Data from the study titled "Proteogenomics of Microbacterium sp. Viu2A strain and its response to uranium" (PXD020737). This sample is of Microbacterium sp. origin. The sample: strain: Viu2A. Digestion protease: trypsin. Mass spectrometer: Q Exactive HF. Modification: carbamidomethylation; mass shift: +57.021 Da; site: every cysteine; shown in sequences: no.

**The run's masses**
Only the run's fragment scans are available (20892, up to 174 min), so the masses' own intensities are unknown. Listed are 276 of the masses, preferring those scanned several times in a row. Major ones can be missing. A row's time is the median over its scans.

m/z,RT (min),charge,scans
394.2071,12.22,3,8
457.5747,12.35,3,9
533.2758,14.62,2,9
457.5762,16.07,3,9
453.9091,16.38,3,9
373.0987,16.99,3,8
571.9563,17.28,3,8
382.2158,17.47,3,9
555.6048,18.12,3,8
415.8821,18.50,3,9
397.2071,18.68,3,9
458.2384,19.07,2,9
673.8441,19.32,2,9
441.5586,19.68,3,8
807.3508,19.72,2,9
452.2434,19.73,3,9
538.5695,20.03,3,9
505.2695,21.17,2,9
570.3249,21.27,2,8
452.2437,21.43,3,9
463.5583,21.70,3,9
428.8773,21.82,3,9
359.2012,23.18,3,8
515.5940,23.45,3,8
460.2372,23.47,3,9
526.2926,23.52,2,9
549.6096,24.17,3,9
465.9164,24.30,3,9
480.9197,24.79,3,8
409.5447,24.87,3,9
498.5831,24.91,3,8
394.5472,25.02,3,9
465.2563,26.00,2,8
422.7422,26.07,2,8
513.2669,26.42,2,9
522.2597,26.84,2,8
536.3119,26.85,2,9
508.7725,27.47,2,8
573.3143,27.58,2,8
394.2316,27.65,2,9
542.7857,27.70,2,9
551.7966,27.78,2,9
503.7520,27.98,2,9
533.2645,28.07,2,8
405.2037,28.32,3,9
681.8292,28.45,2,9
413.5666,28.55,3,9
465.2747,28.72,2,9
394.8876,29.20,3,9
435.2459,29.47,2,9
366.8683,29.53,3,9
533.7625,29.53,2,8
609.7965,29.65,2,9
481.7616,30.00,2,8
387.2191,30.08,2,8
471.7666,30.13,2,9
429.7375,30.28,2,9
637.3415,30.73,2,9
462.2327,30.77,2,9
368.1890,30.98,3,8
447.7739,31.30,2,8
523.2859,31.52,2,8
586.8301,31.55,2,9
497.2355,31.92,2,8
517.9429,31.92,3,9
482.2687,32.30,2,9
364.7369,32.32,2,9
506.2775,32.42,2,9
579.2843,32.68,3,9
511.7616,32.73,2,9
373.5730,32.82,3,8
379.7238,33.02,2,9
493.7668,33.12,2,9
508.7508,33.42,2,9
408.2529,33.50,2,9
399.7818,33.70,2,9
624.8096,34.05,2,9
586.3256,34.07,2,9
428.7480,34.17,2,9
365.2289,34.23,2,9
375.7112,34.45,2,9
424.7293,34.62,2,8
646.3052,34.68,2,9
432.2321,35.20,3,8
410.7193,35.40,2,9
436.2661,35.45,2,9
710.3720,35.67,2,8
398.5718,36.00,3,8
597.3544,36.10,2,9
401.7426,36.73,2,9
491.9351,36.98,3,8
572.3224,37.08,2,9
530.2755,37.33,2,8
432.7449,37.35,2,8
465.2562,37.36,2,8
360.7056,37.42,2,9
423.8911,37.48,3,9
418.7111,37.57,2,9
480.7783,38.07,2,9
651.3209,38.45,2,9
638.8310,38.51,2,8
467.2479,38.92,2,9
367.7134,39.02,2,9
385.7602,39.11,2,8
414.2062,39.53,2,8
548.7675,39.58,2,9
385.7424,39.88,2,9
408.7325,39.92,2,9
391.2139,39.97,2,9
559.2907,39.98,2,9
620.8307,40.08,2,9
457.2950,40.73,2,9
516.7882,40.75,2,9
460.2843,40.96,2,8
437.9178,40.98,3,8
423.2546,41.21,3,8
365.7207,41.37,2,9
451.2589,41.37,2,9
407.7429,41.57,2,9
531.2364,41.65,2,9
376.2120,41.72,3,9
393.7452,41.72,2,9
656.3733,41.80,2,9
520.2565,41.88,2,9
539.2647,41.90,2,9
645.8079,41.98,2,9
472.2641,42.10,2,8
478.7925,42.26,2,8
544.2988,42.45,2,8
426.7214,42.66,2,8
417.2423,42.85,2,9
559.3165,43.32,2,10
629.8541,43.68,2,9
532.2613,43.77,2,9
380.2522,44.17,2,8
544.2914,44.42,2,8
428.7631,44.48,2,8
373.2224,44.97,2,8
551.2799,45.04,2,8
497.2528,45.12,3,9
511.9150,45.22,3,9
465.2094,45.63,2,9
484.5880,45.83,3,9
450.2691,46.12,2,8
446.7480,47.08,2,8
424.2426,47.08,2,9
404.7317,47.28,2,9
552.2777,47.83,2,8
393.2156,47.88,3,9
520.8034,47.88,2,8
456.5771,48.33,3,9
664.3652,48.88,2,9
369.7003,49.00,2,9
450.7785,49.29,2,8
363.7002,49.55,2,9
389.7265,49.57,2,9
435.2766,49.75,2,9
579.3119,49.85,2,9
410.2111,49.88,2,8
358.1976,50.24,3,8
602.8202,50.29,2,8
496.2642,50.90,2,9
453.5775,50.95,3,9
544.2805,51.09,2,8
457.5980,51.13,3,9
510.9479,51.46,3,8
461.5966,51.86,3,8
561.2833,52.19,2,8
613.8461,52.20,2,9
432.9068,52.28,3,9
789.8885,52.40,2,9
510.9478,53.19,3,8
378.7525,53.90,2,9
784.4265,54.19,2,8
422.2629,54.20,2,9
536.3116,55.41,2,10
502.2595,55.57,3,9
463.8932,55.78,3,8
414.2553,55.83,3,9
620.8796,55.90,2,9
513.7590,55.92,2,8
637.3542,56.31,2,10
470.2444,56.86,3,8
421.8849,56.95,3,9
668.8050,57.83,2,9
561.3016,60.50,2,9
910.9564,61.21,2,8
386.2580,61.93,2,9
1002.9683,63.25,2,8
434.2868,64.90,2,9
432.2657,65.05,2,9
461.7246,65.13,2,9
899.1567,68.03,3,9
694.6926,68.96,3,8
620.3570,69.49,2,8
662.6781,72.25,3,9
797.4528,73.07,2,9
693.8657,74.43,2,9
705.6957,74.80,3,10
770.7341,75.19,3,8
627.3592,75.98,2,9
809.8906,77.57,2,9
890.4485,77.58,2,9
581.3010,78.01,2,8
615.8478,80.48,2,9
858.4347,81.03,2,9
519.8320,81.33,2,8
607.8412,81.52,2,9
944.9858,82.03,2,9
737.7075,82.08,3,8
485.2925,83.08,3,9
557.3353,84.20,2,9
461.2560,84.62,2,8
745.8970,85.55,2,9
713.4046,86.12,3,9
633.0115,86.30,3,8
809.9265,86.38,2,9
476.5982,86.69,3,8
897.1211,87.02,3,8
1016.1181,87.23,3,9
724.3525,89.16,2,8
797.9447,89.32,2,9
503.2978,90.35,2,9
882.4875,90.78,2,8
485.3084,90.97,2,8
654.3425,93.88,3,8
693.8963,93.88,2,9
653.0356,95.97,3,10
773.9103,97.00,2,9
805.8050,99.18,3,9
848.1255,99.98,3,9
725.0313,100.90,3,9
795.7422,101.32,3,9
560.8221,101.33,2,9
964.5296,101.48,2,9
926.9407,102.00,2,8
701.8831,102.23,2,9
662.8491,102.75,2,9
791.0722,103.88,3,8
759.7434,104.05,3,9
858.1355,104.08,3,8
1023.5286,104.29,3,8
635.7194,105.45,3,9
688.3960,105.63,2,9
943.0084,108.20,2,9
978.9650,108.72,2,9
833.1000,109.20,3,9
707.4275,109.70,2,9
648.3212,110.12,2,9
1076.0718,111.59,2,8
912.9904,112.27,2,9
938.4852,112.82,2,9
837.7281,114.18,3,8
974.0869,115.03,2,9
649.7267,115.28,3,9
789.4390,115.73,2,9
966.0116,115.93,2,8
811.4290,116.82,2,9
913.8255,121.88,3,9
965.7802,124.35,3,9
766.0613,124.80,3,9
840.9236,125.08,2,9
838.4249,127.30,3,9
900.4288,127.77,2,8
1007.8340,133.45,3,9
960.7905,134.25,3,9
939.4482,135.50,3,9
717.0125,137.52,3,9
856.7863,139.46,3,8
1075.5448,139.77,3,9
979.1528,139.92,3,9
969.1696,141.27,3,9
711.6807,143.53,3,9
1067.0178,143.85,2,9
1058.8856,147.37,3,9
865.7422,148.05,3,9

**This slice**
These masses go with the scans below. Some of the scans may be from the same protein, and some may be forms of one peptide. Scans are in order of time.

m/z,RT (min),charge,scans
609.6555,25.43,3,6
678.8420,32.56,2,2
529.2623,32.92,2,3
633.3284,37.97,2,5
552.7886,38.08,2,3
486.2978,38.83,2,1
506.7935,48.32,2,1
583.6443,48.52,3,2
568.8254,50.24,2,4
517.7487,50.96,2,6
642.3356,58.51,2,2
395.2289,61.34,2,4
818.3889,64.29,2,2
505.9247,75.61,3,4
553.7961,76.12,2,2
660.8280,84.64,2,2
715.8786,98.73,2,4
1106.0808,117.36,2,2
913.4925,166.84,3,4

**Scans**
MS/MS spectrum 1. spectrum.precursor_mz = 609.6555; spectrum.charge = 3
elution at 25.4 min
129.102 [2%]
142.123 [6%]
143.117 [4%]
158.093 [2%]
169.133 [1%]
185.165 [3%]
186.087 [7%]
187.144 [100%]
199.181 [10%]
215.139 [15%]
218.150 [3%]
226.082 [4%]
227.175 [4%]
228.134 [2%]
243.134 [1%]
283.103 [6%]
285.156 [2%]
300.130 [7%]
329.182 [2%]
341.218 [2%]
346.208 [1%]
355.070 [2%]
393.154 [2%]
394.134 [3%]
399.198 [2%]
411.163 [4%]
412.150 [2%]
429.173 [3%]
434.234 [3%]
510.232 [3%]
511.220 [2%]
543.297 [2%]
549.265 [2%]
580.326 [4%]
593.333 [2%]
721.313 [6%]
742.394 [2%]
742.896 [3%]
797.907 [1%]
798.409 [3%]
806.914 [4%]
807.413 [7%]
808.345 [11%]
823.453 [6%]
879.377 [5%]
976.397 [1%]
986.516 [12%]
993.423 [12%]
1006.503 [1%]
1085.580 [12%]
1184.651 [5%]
Marked peaks: 218.150 -> y2 +AK, 346.208 -> y3 +Q, 580.326 -> y5 +PH, 823.453 -> y7 +SR, 986.516 -> y8 +Y, 1085.580 -> y9 +V, 543.297 -> y9²⁺, 1184.651 -> y10 +V, 742.394 -> y13²⁺ +NGQ, 806.914 -> y14²⁺ +E, 215.139 -> b2 +TI, 129.102 -> y1-H2O, 329.182 -> y3-NH3, 797.907 -> y14-H2O²⁺, 187.144 -> a2, 158.093 -> internal GQ-CO, 186.087 -> internal GQ, 228.134 -> internal QV, 243.134 -> internal IE, 285.156 -> internal GQV, 300.130 -> internal NGQ, 399.198 -> internal NGQV, 429.173 -> internal ENGQ, 742.896 -> y13²⁺ isotope
Peptide: TIENGQVVYSRPHQAK (high, 99%)
Protein: 50S ribosomal protein L32 (rpmF, A0ACD4B1I9, Microbacterium maritypicum)
Likely interfering peptide: LLNASGDDGTTR, 2+, precursor 610.30. Ions: 227.175 -> b2, 341.218 -> b3, 434.234 -> y4, 549.265 -> y5, 721.313 -> y7, 808.345 -> y8, 879.377 -> y9, 993.423 -> y10

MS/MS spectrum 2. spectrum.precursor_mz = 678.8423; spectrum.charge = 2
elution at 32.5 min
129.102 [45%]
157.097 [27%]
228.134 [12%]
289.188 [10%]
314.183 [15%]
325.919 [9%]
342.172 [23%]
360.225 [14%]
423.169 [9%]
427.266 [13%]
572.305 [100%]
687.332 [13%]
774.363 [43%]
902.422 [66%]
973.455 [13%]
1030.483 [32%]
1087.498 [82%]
Marked peaks: 289.188 -> y3 +AAK, 360.225 -> y4 +A, 572.305 -> y6 +PD, 687.332 -> y7 +D, 774.363 -> y8 +S, 902.422 -> y10 +GA, 973.455 -> y11 +A, 1030.483 -> y12 +G, 1087.498 -> y13 +G, 157.097 -> b2 +GV, 129.102 -> a2, 228.134 -> internal IGG
Peptide: GVIGGAGASDPDAAAK (high, 99%)
Protein: DUF3710 domain-containing protein (F6W70_08860, A0AAD3X549, Microbacterium maritypicum)

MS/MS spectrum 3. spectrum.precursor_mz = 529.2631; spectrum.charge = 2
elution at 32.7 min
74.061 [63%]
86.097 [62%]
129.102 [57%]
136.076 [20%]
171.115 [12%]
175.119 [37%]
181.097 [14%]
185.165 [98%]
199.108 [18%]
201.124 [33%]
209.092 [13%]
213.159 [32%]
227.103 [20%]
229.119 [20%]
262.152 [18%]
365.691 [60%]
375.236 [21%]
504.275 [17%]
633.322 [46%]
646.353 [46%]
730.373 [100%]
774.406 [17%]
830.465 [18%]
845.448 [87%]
Marked peaks: 175.119 -> y1 +R, 262.152 -> y2 +S, 375.236 -> y3 +L, 504.275 -> y4 +E, 633.322 -> y5 +E, 730.373 -> y6 +P, 365.691 -> y6²⁺, 227.103 -> b2 +EP, 209.092 -> b2-H2O, 199.108 -> a2, 201.124 -> internal LS, 74.061 -> immonium T, 86.097 -> immonium L/I
Peptide: EPTPEELSR (high, 99%)
Protein: RNA polymerase sigma factor (NMQ05_08380, A0ACD4BAZ8, Microbacterium maritypicum)

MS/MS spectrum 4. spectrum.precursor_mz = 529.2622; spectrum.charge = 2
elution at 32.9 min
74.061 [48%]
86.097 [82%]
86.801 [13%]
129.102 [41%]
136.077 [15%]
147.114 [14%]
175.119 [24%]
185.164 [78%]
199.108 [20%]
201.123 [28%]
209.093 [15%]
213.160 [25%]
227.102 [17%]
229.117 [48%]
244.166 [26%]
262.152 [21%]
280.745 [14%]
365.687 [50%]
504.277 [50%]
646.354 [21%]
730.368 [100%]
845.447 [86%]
The same precursor as scan 3 and at about the same time. Recurring here: scan 3's b2, y1, y2, y4, y6 and y6²⁺.
Marked peaks: 175.119 -> y1 +R, 262.152 -> y2 +S, 504.277 -> y4 +EL, 730.368 -> y6 +PE, 365.687 -> y6²⁺, 227.102 -> b2 +EP, 209.093 -> b2-H2O, 199.108 -> a2, 201.123 -> internal LS, 74.061 -> immonium T, 86.097 -> immonium L/I
Peptide: EPTPEELSR (high, 99%)
Protein: RNA polymerase sigma factor (NMQ05_08380, A0ACD4BAZ8, Microbacterium maritypicum)

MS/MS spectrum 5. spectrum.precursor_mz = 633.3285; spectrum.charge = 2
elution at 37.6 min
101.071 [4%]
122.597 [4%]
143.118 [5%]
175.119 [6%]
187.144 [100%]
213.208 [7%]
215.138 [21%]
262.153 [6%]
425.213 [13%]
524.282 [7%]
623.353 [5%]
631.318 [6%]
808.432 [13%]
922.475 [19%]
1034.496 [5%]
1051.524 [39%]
Against scan 1, the neutral mass is about 561.30 Da lighter. Recurring here: that scan's b2. Shifted by that mass: scan 1's y7 to 262.153 (y2 here), y8 to 425.213 (y3 here), y9 to 524.282 (y4 here), y10 to 623.353 (y5 here).
Marked peaks: 175.119 -> y1 +R, 262.153 -> y2 +S, 425.213 -> y3 +Y, 524.282 -> y4 +V, 623.353 -> y5 +V, 808.432 -> y7 +GQ, 922.475 -> y8 +N, 1051.524 -> y9 +E, 215.138 -> b2 +TI, 1034.496 -> y9-NH3, 187.144 -> a2, 101.071 -> immonium Q
Peptide: TIENGQVVYSR (high, 99%)
Protein: 50S ribosomal protein L32 (rpmF, A0ACD4B1I9, Microbacterium maritypicum)

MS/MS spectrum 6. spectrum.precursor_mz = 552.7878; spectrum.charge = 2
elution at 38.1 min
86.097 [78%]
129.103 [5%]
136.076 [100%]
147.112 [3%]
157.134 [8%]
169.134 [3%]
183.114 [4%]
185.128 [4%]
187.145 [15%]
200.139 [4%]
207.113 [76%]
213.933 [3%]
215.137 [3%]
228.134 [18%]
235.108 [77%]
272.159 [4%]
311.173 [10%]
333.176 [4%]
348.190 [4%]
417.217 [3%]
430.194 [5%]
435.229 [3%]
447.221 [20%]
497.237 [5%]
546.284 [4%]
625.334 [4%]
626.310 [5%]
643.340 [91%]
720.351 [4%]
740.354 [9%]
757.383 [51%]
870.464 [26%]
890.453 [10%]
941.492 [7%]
Marked peaks: 147.112 -> y1 +K, 333.176 -> y3 +GE, 447.221 -> y4 +N, 546.284 -> y5 +V, 643.340 -> y6 +P, 757.383 -> y7 +N, 870.464 -> y8 +I, 941.492 -> y9 +A, 235.108 -> b2 +YA, 348.190 -> b3 +I, 129.103 -> y1-H2O, 430.194 -> y4-NH3, 625.334 -> y6-H2O, 626.310 -> y6-NH3, 740.354 -> y7-NH3, 207.113 -> a2, 157.134 -> internal AI-CO, 185.128 -> internal AI, 200.139 -> internal IN-CO, 228.134 -> internal IN, 311.173 -> internal NPV, 497.237 -> internal PVNGE, 86.097 -> immonium L/I, 136.076 -> immonium Y
Peptide: YAINPVNGEK (high, 99%)
Protein: Leucine--tRNA ligase (leuS, A0A4Y4B777, Microbacterium maritypicum)

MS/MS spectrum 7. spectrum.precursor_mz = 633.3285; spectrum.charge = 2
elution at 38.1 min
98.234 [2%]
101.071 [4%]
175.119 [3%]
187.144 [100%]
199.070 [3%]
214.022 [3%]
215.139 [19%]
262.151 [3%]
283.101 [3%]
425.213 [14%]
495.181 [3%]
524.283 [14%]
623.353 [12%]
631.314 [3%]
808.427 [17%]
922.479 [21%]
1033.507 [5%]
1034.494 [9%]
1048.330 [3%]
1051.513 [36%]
The same precursor as scan 5. Shared peaks include that scan's y1, y2, y3, y4, y5, y7, y8 and y9.
Marked peaks: 175.119 -> y1 +R, 262.151 -> y2 +S, 425.213 -> y3 +Y, 524.283 -> y4 +V, 623.353 -> y5 +V, 808.427 -> y7 +GQ, 922.479 -> y8 +N, 1051.513 -> y9 +E, 215.139 -> b2 +TI, 1033.507 -> y9-H2O, 1034.494 -> y9-NH3, 187.144 -> a2, 101.071 -> immonium Q
Peptide: TIENGQVVYSR (high, 99%)
Protein: 50S ribosomal protein L32 (rpmF, A0ACD4B1I9, Microbacterium maritypicum)

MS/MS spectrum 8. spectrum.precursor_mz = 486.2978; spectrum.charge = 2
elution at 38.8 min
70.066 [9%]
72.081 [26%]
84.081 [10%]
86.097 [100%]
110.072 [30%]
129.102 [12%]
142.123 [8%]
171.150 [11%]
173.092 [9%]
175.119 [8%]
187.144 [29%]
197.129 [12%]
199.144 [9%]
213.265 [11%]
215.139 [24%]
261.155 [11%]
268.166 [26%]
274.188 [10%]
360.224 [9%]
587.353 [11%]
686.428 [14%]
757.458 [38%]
Marked peaks: 261.155 -> y3 +GGK, 360.224 -> y4 +V, 587.353 -> y6 +VQ, 686.428 -> y7 +V, 757.458 -> y8 +A, 215.139 -> b2 +IT, 129.102 -> y1-H2O, 197.129 -> b2-H2O, 268.166 -> b3-H2O, 187.144 -> a2, 171.150 -> internal VV-CO, 173.092 -> internal TA, 199.144 -> internal VV, 72.081 -> immonium V, 84.081 -> immonium K-NH3, 86.097 -> immonium L/I
Peptide: ITAVVQVGGK (high, 99%)
Protein: Leucine--tRNA ligase (leuS, A0A4Y4B777, Microbacterium maritypicum)

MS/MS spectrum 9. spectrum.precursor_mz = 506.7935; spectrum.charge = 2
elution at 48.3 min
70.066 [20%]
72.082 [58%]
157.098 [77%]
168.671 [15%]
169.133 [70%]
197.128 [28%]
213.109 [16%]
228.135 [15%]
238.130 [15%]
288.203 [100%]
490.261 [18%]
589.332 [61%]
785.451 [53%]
Marked peaks: 288.203 -> y2 +IR, 490.261 -> y4 +SD, 589.332 -> y5 +V, 785.451 -> y7 +PV, 157.098 -> b2 +VG, 228.135 -> b3 +A, 169.133 -> internal PV-CO, 197.128 -> internal PV, 70.066 -> immonium P, 72.082 -> immonium V
Peptide: VGAPVVSDIR (high, 99%)
Protein: Anhydro-N-acetylmuramic acid kinase (anmK, A0AAJ6AQ30, Microbacterium maritypicum)

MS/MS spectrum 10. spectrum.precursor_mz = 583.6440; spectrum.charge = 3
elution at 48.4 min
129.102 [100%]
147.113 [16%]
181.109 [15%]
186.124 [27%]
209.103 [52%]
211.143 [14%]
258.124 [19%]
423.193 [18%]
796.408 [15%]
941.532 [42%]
Marked peaks: 147.113 -> y1 +K, 941.532 -> y8, 209.103 -> b2 +HA, 423.193 -> b4 +VD, 129.102 -> y1-H2O, 181.109 -> a2, 186.124 -> internal GK, 211.143 -> internal PL
Peptide: HAVDAEGKPLIDLQDK (fairly high, 90%)
Protein: Polyphosphate kinase (ppk, A0AAJ5V9S4, Microbacterium maritypicum)

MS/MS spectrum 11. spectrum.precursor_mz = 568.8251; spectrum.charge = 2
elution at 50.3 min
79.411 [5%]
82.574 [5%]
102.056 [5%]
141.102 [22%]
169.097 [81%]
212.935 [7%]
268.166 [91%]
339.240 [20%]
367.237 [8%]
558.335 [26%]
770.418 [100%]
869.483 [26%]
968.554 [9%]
Marked peaks: 558.335 -> y5, 770.418 -> y7 +PD, 869.483 -> y8 +V, 968.554 -> y9 +V, 169.097 -> b2 +PA, 268.166 -> b3 +V, 367.237 -> b4 +V, 141.102 -> a2, 339.240 -> a4
Peptide: PAVVPDAALQR (fairly high, 85%)

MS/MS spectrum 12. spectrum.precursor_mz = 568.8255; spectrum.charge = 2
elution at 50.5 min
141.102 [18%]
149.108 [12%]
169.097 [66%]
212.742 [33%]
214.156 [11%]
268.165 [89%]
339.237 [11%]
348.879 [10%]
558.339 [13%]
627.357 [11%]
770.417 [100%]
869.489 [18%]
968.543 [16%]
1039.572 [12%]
The same precursor as scan 11 and at about the same time. Recurring here: scan 11's b2, b3, y5, y7, y8 and y9.
Marked peaks: 558.339 -> y5, 770.417 -> y7 +PD, 869.489 -> y8 +V, 968.543 -> y9 +V, 1039.572 -> y10 +A, 169.097 -> b2 +PA, 268.165 -> b3 +V, 141.102 -> a2
Peptide: PAVVPDAALQR (fairly high, 90%)

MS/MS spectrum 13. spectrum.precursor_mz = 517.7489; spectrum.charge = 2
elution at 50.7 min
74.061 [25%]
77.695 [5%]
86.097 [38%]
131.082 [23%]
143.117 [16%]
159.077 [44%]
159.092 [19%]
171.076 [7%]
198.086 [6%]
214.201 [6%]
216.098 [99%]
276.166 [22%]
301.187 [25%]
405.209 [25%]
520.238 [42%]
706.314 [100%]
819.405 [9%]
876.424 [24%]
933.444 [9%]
Marked peaks: 276.166 -> y2 +TR, 405.209 -> y3 +E, 520.238 -> y4 +D, 706.314 -> y5 +W, 819.405 -> y6 +L, 876.424 -> y7 +G, 933.444 -> y8 +G, 159.077 -> b2 +TG, 216.098 -> b3 +G, 198.086 -> b3-H2O, 74.061 -> a1, 131.082 -> a2, 86.097 -> immonium L/I, 159.092 -> immonium W
Peptide: TGGLWDETR (high, 99%)
Protein: DUF3710 domain-containing protein (F6W70_08860, A0AAD3X549, Microbacterium maritypicum)

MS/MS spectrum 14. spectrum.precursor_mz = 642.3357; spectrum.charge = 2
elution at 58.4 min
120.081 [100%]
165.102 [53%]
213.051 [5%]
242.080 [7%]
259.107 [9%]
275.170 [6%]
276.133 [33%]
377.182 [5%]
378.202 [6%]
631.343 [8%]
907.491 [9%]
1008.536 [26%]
Marked peaks: 275.170 -> y2 +QK, 631.343 -> y5 +EQV, 907.491 -> y7 +YL, 1008.536 -> y8 +T, 276.133 -> b2 +FQ, 377.182 -> b3 +T, 259.107 -> b2-NH3, 378.202 -> internal TYL, 120.081 -> immonium F
Peptide: FQTYLEQVQK (fairly high, 90%)
Protein: Leucine--tRNA ligase (leuS, A0A4Y4B777, Microbacterium maritypicum)

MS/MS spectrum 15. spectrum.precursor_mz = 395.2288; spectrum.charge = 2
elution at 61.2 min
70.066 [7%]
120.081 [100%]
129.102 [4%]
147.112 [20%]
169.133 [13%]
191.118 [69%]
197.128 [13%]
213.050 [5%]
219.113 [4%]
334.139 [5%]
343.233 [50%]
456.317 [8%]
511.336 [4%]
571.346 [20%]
Marked peaks: 147.112 -> y1 +K, 343.233 -> y3 +PV, 456.317 -> y4 +L, 571.346 -> y5 +D, 219.113 -> b2 +AF, 334.139 -> b3 +D, 129.102 -> y1-H2O, 191.118 -> a2, 169.133 -> internal PV-CO, 197.128 -> internal PV, 70.066 -> immonium P, 120.081 -> immonium F
Peptide: AFDLPVK (high, 99%)
Protein: Leucine--tRNA ligase (leuS, A0A4Y4B777, Microbacterium maritypicum)

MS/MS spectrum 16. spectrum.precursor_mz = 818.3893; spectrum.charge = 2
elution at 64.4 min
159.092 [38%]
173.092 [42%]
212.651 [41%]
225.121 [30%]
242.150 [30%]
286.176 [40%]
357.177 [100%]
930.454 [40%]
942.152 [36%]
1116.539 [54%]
Marked peaks: 930.454 -> y9, 1116.539 -> y10 +W, 242.150 -> b2 +LQ, 357.177 -> b3 +D, 225.121 -> b2-NH3, 159.092 -> immonium W
Peptide: LQDYWTGEGNPEVK (fairly high, 90%)
Protein: ABC transporter substrate-binding protein (PWF71_04510, A0AAJ5VCV5, Microbacterium maritypicum)

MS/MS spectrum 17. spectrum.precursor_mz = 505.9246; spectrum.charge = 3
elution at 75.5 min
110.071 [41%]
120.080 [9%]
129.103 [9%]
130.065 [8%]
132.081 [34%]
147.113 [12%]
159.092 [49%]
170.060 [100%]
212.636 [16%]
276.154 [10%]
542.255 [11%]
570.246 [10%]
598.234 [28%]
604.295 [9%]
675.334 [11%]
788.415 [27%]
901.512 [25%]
Marked peaks: 147.113 -> y1 +K, 276.154 -> y2 +E, 604.295 -> y5 +EQA, 675.334 -> y6 +A, 788.415 -> y7 +L, 901.512 -> y8 +L, 129.103 -> y1-H2O, 110.071 -> immonium H, 120.080 -> immonium F, 159.092 -> immonium W
Peptide: WGSFHLLAEQAEK (high, 99%)
Protein: Peptidase M13 (F6W70_01225, A0AAD3X4Q1, Microbacterium maritypicum)

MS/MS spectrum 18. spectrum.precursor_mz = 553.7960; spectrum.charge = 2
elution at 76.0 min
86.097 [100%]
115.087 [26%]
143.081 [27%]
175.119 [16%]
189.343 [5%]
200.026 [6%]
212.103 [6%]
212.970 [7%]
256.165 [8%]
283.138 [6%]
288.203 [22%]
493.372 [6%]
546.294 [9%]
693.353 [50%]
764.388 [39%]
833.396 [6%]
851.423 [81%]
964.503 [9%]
Marked peaks: 175.119 -> y1 +R, 288.203 -> y2 +L, 546.294 -> y4 +EE, 693.353 -> y5 +F, 764.388 -> y6 +A, 851.423 -> y7 +S, 964.503 -> y8 +L, 143.081 -> b2 +AA, 256.165 -> b3 +L, 115.087 -> a2, 86.097 -> immonium L/I
Peptide: AALSAFEELR (high, 99%)
Protein: Serine--tRNA ligase (serS, A0A4Y4B7L3, Microbacterium maritypicum)

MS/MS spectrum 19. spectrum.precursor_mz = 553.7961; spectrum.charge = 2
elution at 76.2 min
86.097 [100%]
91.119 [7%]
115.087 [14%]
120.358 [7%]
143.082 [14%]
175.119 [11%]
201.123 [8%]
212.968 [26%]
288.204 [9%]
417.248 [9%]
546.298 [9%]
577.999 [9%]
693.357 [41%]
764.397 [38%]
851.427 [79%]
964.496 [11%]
The same precursor as scan 18 and at about the same time. Shared peaks include scan 18's b2, y1, y2, y5, y6 and y7.
Marked peaks: 175.119 -> y1 +R, 288.204 -> y2 +L, 417.248 -> y3 +E, 693.357 -> y5 +FE, 764.397 -> y6 +A, 851.427 -> y7 +S, 143.082 -> b2 +AA, 115.087 -> a2, 201.123 -> internal LS, 86.097 -> immonium L/I
Peptide: AALSAFEELR (high, 99%)
Protein: Serine--tRNA ligase (serS, A0A4Y4B7L3, Microbacterium maritypicum)

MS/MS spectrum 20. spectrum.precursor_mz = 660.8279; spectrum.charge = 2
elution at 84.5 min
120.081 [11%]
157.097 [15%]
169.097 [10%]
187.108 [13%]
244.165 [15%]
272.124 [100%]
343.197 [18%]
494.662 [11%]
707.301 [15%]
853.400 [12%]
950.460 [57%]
Marked peaks: 244.165 -> y2 +PK, 853.400 -> y7, 950.460 -> y8 +P, 157.097 -> b2 +VG, 272.124 -> b3 +D, 169.097 -> internal PA, 707.301 -> internal PAFDFE, 120.081 -> immonium F
Peptide: VGDVPAFDFEPK (fairly high, 90%)
Protein: Serine--tRNA ligase (serS, A0A4Y4B7L3, Microbacterium maritypicum)

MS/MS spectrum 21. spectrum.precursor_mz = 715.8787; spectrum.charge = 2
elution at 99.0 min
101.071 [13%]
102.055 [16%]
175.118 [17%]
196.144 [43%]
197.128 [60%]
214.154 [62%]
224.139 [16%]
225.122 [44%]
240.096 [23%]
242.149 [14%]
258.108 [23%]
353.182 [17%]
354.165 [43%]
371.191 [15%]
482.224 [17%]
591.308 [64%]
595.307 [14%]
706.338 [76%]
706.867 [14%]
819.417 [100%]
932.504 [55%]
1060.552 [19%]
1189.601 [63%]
Marked peaks: 175.118 -> y1 +R, 591.308 -> y5, 706.338 -> y6 +D, 819.417 -> y7 +L, 932.504 -> y8 +L, 1060.552 -> y9 +Q, 1189.601 -> y10 +E, 595.307 -> y10²⁺, 242.149 -> b2 +QL, 371.191 -> b3 +E, 224.139 -> b2-H2O, 225.122 -> b2-NH3, 353.182 -> b3-H2O, 354.165 -> b3-NH3, 482.224 -> b4-NH3, 101.071 -> a1, 214.154 -> a2, 706.867 -> precursor-H2O²⁺, 240.096 -> internal EQ-H2O, 258.108 -> internal EQ, 102.055 -> immonium E
Peptide: QLEQLLDSLSER (high, 99%)
Protein: RNA polymerase sigma factor (NMQ05_08380, A0ACD4BAZ8, Microbacterium maritypicum)

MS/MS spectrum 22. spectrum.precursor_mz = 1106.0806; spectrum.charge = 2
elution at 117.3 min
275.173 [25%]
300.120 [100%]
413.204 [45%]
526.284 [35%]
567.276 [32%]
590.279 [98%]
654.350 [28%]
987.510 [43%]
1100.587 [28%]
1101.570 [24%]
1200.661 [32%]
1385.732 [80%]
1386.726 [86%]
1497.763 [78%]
Marked peaks: 275.173 -> y3 +GAK, 590.279 -> y6 +AED, 987.510 -> y10, 1100.587 -> y11 +L, 1385.732 -> y14 +GEV, 567.276 -> b6-H2O, 300.120 -> internal PSD, 413.204 -> internal PSDL, 526.284 -> internal PSDLL, 654.350 -> internal PSDLLQ, 1386.726 -> y14 isotope
Peptide: TAPSDLLQGEVLGNLIAEDGAK (low, 60%)
Protein: ABC transporter substrate-binding protein (PWF71_04510, A0AAJ5VCV5, Microbacterium maritypicum), if the peptide is right

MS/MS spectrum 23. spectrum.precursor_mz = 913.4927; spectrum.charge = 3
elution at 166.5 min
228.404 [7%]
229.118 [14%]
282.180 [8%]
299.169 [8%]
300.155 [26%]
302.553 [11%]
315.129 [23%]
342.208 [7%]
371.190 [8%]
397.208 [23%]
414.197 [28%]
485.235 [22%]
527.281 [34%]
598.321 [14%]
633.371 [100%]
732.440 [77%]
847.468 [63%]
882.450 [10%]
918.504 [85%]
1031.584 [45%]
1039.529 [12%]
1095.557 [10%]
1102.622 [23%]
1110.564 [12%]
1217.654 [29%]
Marked peaks: 633.371 -> y5, 732.440 -> y6 +V, 847.468 -> y7 +D, 918.504 -> y8 +A, 1031.584 -> y9 +I, 1102.622 -> y10 +A, 1217.654 -> y11 +D, 229.118 -> b2 +ID, 300.155 -> b3 +A, 371.190 -> b4 +A, 527.281 -> b6 +GV, 598.321 -> b7 +A, 1095.557 -> b12, 282.180 -> internal APL, 299.169 -> internal AAGV, 315.129 -> internal DAAG, 397.208 -> internal PLAD
Peptide: IDAAGVAPLADTLAEIDAIADVPTFLR (high, 99%)
Protein: Peptidase M13 (F6W70_01225, A0AAD3X4Q1, Microbacterium maritypicum)

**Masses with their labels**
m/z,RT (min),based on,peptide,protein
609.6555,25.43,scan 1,TIENGQVVYSRPHQAK,rpmF
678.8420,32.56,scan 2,GVIGGAGASDPDAAAK,DUF3710 domain-containing protein (A0AAD3X549)
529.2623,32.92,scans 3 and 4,EPTPEELSR,RNA polymerase sigma factor (A0ACD4BAZ8)
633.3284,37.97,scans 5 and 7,TIENGQVVYSR,rpmF
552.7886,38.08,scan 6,YAINPVNGEK,leuS
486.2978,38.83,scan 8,ITAVVQVGGK,leuS
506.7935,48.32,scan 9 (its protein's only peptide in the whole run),VGAPVVSDIR,anmK (rests on one peptide)
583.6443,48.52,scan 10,HAVDAEGKPLIDLQDK,ppk
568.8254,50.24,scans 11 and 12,PAVVPDAALQR,-
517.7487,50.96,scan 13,TGGLWDETR,DUF3710 domain-containing protein (A0AAD3X549)
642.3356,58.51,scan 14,FQTYLEQVQK,leuS
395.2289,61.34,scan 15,AFDLPVK,leuS
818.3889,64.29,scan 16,LQDYWTGEGNPEVK,ABC transporter substrate-binding protein (A0AAJ5VCV5)
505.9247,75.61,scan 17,WGSFHLLAEQAEK,Peptidase M13 (A0AAD3X4Q1)
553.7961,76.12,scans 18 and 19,AALSAFEELR,serS
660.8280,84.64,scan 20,VGDVPAFDFEPK,serS
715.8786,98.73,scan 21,QLEQLLDSLSER,RNA polymerase sigma factor (A0ACD4BAZ8)
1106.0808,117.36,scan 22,TAPSDLLQGEVLGNLIAEDGAK (uncertain),"ABC transporter substrate-binding protein (A0AAJ5VCV5), if the peptide is right"
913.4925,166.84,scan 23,IDAAGVAPLADTLAEIDAIADVPTFLR,Peptidase M13 (A0AAD3X4Q1)

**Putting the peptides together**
- Scans 1, 5 and 7: 2 peptides of 50S ribosomal protein L32 (rpmF, A0ACD4B1I9, Microbacterium maritypicum). These scans cover residues 32-47 of its 69 residues.
- Scans 2 and 13: 2 peptides of DUF3710 domain-containing protein (F6W70_08860, A0AAD3X549, Microbacterium maritypicum). These scans cover residues 82-90 and 146-161 of its 195 residues.
- Scans 3, 4 and 21: 2 peptides of RNA polymerase sigma factor (NMQ05_08380, A0ACD4BAZ8, Microbacterium maritypicum). These scans cover residues 277-285 and 343-354 of its 412 residues.
- Scans 6, 8, 14 and 15: 4 peptides of Leucine--tRNA ligase (leuS, A0A4Y4B777, Microbacterium maritypicum). These scans cover residues 300-309, 330-339, 373-379 and 802-811 of its 863 residues.
- Scans 17 and 23: 2 peptides of Peptidase M13 (F6W70_01225, A0AAD3X4Q1, Microbacterium maritypicum). These scans cover residues 45-57 and 91-117 of its 654 residues.
- Scans 18, 19 and 20: 2 peptides of Serine--tRNA ligase (serS, A0A4Y4B7L3, Microbacterium maritypicum). These scans cover residues 40-49 and 124-135 of its 438 residues.